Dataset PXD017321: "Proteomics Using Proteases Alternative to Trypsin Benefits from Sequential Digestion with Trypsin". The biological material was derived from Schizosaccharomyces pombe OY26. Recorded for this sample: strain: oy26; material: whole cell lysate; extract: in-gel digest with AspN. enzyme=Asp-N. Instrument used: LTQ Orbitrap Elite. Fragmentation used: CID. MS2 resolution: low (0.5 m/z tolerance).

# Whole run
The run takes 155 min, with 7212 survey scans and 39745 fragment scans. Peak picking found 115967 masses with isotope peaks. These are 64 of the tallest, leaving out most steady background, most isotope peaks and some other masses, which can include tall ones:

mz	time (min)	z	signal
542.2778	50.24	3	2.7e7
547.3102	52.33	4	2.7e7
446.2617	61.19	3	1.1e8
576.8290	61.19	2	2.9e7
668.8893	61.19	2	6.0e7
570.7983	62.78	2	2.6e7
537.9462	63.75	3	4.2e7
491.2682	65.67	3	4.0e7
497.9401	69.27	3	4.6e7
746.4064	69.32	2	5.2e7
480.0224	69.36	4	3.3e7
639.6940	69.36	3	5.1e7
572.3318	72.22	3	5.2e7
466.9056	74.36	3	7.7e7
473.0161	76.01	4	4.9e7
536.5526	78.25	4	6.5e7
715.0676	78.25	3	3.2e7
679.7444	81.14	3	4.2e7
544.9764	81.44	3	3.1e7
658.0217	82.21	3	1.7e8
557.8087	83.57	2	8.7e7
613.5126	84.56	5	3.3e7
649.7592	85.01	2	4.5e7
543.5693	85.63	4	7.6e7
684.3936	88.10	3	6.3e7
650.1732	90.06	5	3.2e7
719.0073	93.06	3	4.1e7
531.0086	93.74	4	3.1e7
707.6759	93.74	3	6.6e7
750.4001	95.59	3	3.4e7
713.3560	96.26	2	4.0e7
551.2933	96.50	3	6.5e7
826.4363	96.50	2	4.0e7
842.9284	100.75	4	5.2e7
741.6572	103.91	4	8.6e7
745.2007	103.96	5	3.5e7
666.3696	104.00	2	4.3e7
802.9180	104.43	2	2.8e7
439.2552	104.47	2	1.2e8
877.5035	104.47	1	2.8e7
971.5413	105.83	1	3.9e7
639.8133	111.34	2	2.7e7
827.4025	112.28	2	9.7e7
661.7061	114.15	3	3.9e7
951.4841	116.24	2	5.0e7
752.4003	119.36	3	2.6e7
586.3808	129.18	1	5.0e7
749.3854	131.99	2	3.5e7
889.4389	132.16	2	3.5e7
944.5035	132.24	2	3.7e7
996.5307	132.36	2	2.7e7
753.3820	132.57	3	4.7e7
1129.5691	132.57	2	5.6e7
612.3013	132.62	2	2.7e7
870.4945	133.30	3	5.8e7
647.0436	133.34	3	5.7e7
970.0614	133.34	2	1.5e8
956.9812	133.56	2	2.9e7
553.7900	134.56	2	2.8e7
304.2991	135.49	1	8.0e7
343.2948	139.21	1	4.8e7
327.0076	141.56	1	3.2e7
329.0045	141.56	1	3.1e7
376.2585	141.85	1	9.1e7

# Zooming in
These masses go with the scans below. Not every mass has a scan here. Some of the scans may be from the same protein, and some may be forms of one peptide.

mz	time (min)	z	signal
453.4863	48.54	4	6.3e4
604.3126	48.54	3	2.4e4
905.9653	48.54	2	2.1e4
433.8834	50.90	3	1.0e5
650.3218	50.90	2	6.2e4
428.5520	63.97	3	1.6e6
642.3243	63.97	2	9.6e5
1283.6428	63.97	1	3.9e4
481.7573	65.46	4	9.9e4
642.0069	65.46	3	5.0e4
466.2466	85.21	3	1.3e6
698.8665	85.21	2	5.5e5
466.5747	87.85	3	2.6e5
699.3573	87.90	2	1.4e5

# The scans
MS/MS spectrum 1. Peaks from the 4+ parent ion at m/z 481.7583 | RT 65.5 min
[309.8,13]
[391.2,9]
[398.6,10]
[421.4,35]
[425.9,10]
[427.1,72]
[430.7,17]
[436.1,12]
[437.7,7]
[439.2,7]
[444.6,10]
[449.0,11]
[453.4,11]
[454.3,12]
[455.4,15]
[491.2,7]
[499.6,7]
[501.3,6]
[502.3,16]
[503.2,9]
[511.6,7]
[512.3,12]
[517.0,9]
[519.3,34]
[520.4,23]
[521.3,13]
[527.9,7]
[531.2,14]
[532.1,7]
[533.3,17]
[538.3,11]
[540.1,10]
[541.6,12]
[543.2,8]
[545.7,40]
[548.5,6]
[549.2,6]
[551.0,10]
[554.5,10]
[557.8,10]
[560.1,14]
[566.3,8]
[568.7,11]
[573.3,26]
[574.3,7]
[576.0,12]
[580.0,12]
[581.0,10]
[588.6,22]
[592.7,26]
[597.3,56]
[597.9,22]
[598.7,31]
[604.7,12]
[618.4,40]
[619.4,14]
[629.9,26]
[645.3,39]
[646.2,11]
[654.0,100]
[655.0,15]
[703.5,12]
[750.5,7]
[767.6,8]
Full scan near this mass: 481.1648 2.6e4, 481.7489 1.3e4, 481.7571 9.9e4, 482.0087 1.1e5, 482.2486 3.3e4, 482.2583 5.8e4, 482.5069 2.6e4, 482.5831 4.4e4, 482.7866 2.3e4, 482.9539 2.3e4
Top hit: DAGKRDEHINGLVQKML
Match probability: 0.95
Protein: Large ribosomal subunit protein uL30B (rpl702, P25457)
Annotation: y3 391.2, y4 519.3, y5 618.4, b8++ 455.4, b10++ 568.7, b11++ 597.3, b12++ 654.0, b13++ 703.5, b14++ 767.6, b16+++ 598.7, y4-H2O 501.3, y5 M+1 619.4

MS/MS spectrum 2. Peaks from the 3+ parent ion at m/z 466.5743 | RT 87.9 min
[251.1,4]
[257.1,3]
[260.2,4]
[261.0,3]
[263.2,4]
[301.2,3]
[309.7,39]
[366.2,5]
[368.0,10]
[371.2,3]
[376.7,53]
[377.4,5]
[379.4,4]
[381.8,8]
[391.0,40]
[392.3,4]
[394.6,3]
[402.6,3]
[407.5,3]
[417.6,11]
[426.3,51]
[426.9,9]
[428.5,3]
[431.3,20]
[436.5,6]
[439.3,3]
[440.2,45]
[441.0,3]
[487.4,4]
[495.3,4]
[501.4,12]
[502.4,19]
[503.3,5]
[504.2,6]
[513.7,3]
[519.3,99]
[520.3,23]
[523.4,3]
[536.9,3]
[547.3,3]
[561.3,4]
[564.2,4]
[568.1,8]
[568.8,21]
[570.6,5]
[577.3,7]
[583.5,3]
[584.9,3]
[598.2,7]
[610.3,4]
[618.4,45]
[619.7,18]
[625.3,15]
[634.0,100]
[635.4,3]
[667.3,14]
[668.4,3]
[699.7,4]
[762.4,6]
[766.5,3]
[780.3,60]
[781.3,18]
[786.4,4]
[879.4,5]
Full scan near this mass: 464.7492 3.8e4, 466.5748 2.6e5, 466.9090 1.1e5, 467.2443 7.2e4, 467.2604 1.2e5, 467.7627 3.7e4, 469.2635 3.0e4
Against scan 1, this peptide measures about 526.30 Da lighter. Recurring here: scan 1's y4 and y5. Moved by the same mass, divided by the ion's charge: scan 1's b12++ to 391.0 (b7++ here), b13++ to 440.2 (b8++ here), b14++ to 504.2 (b9++ here).
Top hit: DEHIN[Deamidated]GLVQKML
Match probability: 0.98
Protein: Large ribosomal subunit protein uL30B (rpl702, P25457)
Annotation: y4 519.3, y5 618.4, y5++ 309.7, y6++ 366.2, y10++ 577.3, b5 610.3, b6 667.3, b7 780.3, b7++ 391.0, b8 879.4, b8++ 440.2, b9++ 504.2, b11++ 634.0, b8-H2O++ 431.3, b10++ or y10-NH3++ 568.8, b11-NH3++ or b11-H2O++ 625.3, y4 M+1 520.3, b6 M+1 668.4, b7 M+1 781.3

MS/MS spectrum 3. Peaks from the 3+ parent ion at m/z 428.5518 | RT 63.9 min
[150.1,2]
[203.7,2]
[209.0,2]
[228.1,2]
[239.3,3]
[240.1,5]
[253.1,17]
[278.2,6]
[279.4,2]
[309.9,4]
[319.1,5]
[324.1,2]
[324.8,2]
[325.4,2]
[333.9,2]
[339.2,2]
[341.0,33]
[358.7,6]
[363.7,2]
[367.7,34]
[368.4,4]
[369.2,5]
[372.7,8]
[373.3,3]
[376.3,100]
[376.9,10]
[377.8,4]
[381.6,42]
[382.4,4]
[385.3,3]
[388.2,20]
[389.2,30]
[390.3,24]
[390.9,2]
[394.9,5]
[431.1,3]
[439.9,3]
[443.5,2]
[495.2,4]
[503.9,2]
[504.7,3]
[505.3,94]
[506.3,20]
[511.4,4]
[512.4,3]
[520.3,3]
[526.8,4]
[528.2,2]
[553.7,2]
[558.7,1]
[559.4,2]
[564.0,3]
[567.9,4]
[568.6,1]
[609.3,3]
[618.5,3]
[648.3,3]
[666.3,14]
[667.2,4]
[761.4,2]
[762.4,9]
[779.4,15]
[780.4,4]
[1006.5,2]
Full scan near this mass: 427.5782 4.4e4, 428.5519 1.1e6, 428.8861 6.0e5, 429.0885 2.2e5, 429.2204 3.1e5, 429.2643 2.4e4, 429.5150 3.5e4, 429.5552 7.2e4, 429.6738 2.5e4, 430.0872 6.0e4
Compared with scan 2, this peptide measures about 114.07 Da lighter. The peaks in common include scan 2's b8++ and b9++. Shifted by that mass, divided by the ion's charge: that scan's b7 to 666.3 (b6 here), b7++ to 333.9 (b6++ here), y5++ to 253.1 (y4++ here), y10++ to 520.3 (y9++ here).
Top hit: DEHINGLVQKM
Match probability: 0.99
Protein: Large ribosomal subunit protein uL30B (rpl702, P25457)
Annotation: y2 278.2, y4 505.3, y4++ 253.1, y5 618.5, y5++ 309.9, y9++ 520.3, b4 495.2, b5 609.3, b6 666.3, b6++ 333.9, b7 779.4, b8++ 439.9, b9 1006.5, b9++ 503.9, b10++ 567.9, y3-H2O 388.2, y3-NH3 389.2, b6-H2O 648.3, b7-H2O 761.4, b7-NH3 762.4, b7-H2O++ or b7-NH3++ 381.6, y4 M+1 506.3, b6 M+1 667.2, b7 M+1 780.4

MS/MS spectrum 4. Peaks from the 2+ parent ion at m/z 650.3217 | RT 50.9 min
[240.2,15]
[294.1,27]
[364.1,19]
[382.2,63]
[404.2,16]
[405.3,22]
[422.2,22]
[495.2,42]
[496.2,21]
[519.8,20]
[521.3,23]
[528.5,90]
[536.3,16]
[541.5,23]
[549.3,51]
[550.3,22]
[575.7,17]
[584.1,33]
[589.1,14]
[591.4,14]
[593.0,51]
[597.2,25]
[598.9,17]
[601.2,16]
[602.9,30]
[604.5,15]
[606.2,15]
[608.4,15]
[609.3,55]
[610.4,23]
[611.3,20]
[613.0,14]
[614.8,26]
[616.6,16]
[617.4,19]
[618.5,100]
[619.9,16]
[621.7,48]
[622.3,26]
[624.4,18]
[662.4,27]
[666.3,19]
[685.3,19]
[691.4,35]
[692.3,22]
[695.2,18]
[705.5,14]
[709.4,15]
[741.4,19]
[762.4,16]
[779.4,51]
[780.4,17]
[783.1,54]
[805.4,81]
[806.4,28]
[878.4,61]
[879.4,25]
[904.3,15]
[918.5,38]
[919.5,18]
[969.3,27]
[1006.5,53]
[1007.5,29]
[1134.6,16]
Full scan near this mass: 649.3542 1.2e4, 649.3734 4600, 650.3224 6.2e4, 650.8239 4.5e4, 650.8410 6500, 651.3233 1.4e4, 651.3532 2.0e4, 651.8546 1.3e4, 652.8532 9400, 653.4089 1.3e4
Relative to scan 3, the neutral mass is about 16.00 Da heavier. The peaks in common include scan 3's b4, b5, b6, b7 and b9. Shifted by that mass, divided by the ion's charge: that scan's y2 to 294.1, y4 to 521.3, y9++ to 528.5.
Top hit: DEHINGLVQKM[Oxidation]
Match probability: 0.99
Protein: Large ribosomal subunit protein uL30B (rpl702, P25457)
Annotation: y2 294.1, y3 422.2, y4 521.3, y6 691.4, y7 805.4, y8 918.5, y9++ 528.5, y10++ 593.0, b3 382.2, b4 495.2, b5 609.3, b6 666.3, b7 779.4, b8 878.4, b9 1006.5, b10 1134.6, y3-H2O 404.2, b3-H2O 364.1, b7-NH3 762.4, b5 M+1 610.4, b7 M+1 780.4, y7 M+1 806.4, b8 M+1 879.4, y8 M+1 919.5, b9 M+1 1007.5

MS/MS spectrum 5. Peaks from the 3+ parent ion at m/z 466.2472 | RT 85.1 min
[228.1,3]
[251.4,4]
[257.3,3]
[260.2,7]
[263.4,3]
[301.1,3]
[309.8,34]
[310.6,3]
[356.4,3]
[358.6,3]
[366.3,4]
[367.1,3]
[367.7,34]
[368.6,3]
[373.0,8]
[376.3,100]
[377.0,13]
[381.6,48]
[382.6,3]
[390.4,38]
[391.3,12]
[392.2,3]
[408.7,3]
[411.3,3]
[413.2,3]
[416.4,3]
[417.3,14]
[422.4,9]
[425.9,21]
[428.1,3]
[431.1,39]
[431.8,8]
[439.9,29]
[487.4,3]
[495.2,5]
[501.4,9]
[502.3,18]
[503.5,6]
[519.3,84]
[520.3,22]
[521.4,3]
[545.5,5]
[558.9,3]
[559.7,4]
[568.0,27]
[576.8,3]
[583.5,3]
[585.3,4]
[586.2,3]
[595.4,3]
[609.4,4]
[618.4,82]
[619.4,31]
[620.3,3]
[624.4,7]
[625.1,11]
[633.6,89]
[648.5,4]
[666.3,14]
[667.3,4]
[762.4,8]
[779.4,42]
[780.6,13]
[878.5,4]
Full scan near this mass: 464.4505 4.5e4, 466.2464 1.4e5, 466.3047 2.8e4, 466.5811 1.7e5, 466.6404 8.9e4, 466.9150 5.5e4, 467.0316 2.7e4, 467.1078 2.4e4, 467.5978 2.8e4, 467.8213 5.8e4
Compared with scan 2, the neutral mass is about 0.98 Da lighter. Recurring here: that scan's b8++, b11++, y4, y5, y5++ and y6++.
Top hit: DEHINGLVQKML
Match probability: 0.99
Protein: Large ribosomal subunit protein uL30B (rpl702, P25457)
Annotation: y3 391.3, y4 519.3, y4++ 260.2, y5 618.4, y5++ 309.8, y6++ 366.3, b5 609.4, b6 666.3, b7 779.4, b7++ 390.4, b8 878.5, b8++ 439.9, b10++ 568.0, b11++ 633.6, y4-H2O 501.4, y4-NH3 502.3, b7-NH3 762.4, y3 M+1 392.2, y4-NH3 M+1 503.5, y4 M+1 520.3, y5 M+1 619.4, b6 M+1 667.3, b7 M+1 780.6

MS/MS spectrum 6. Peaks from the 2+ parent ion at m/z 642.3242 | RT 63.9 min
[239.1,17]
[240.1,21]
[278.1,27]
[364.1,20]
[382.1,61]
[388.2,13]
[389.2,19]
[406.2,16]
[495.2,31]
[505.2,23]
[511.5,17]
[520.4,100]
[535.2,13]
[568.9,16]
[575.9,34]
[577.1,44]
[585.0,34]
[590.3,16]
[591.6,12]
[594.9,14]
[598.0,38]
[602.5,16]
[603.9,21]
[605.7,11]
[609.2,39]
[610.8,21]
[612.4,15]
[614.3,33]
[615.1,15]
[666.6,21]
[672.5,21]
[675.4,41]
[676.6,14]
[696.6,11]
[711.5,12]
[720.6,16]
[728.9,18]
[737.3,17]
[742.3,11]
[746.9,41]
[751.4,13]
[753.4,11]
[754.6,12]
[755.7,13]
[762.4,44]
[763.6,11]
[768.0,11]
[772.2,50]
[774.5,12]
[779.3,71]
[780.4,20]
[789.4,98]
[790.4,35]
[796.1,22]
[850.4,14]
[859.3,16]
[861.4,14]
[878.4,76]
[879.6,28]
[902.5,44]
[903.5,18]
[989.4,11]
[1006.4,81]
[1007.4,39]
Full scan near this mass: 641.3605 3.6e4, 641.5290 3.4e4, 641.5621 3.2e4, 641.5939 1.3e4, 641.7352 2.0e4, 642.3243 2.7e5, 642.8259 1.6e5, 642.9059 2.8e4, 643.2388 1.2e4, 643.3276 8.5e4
Same neutral mass as scan 3, in a different charge state and at about the same time. Recurring here: scan 3's b4, b5, b7, b9, y2, y4 and y9++.
Top hit: DEHINGLVQKM
Match probability: 0.99
Protein: Large ribosomal subunit protein uL30B (rpl702, P25457)
Annotation: y2 278.1, y3 406.2, y4 505.2, y6 675.4, y7 789.4, y8 902.5, y9++ 520.4, y10++ 585.0, b3 382.1, b4 495.2, b5 609.2, b7 779.3, b8 878.4, b9 1006.4, y3-H2O 388.2, y3-NH3 389.2, b3-H2O 364.1, b8-NH3 861.4, b9-NH3 989.4, y6 M+1 676.6, b7 M+1 780.4, y7 M+1 790.4, b8 M+1 879.6, y8 M+1 903.5, b9 M+1 1007.4

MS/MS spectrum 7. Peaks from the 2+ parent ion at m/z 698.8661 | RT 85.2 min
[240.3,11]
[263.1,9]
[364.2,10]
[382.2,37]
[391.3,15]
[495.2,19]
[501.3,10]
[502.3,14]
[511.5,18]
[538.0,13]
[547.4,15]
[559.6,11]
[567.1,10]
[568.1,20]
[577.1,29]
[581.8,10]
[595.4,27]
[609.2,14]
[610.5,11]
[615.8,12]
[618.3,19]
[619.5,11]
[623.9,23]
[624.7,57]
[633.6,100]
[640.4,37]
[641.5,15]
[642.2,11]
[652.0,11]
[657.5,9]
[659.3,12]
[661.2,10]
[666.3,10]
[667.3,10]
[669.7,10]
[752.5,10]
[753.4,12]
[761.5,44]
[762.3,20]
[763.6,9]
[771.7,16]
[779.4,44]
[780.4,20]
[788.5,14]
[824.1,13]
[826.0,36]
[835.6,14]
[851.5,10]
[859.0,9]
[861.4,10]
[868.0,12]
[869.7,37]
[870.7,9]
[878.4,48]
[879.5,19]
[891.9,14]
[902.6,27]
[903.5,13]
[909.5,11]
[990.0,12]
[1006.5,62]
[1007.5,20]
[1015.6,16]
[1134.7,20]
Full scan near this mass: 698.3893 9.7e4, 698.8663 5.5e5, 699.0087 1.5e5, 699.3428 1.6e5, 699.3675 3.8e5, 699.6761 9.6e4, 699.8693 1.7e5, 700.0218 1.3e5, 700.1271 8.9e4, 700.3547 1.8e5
Same neutral mass as scan 5, in a different charge state and at about the same time. The peaks in common include that scan's b5, b6, b7, b8, b11++, y3 and y5.
Top hit: DEHINGLVQKML
Match probability: 0.99
Protein: Large ribosomal subunit protein uL30B (rpl702, P25457)
Annotation: y2 263.1, y3 391.3, y5 618.3, y7 788.5, y8 902.6, y9 1015.6, y10++ 577.1, b3 382.2, b4 495.2, b5 609.2, b6 666.3, b7 779.4, b8 878.4, b9 1006.5, b10 1134.7, b11++ 633.6, y4-H2O 501.3, y4-NH3 502.3, b3-H2O 364.2, b7-H2O 761.5, b8-NH3 861.4, b7-H2O M+1 762.3, b7 M+1 780.4, b8 M+1 879.5, y8 M+1 903.5, b9 M+1 1007.5

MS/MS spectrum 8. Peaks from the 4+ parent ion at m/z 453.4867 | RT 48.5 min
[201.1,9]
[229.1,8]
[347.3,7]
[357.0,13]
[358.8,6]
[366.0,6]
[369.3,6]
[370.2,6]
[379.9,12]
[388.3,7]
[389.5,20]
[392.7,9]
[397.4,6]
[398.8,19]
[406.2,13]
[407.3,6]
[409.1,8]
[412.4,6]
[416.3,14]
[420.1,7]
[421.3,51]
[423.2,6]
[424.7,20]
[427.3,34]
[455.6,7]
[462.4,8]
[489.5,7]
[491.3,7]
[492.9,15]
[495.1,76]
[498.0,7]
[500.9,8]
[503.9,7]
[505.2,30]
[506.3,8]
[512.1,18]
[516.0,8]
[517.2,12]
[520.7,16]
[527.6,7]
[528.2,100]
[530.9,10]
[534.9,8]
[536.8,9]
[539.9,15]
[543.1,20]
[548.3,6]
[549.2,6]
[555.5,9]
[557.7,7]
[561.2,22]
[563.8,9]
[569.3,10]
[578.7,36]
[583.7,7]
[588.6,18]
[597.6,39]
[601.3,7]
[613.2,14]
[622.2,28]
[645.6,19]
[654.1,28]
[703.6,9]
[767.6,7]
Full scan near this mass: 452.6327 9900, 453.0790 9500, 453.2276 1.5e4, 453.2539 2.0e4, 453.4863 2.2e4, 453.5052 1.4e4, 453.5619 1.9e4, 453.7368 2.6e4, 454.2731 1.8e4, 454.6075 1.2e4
Relative to scan 1, the neutral mass is about 113.09 Da lighter. Shared peaks include scan 1's b11++, b12++, b13++ and b14++. Shifted by that mass: that scan's y4 to 406.2 (y3 here), y5 to 505.2 (y4 here).
Top hit: DAGKRDEHINGLVQKM
Match probability: 0.99
Protein: Large ribosomal subunit protein uL30B (rpl702, P25457)
Annotation: y3 406.2, y4 505.2, y9++ 520.7, b5 528.2, b11++ 597.6, b11+++ 398.8, b12++ 654.1, b13++ 703.6, b14++ 767.6, y3-H2O 388.3, y4 M+1 506.3

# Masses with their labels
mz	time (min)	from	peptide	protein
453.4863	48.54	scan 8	DAGKRDEHINGLVQKM	rpl702
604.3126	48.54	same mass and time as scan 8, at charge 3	DAGKRDEHINGLVQKM	rpl702
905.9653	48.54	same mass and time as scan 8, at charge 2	DAGKRDEHINGLVQKM	rpl702
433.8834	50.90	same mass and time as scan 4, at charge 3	DEHINGLVQKM[Oxidation]	rpl702
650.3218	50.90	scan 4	DEHINGLVQKM[Oxidation]	rpl702
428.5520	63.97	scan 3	DEHINGLVQKM	rpl702
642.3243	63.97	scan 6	DEHINGLVQKM	rpl702
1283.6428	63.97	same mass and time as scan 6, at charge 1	DEHINGLVQKM	rpl702
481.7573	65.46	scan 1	DAGKRDEHINGLVQKML	rpl702
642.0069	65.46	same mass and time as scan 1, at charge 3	DAGKRDEHINGLVQKML	rpl702
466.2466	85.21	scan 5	DEHINGLVQKML	rpl702
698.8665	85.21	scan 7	DEHINGLVQKML	rpl702
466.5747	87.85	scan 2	DEHIN[Deamidated]GLVQKML	rpl702
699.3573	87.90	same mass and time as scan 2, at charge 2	DEHIN[Deamidated]GLVQKML	rpl702

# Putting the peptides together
- Scans 1, 2, 3, 4, 5, 6, 7 and 8: 4 peptides of Large ribosomal subunit protein uL30B (rpl702, P25457). These scans cover residues 234-250 of its 250 residues.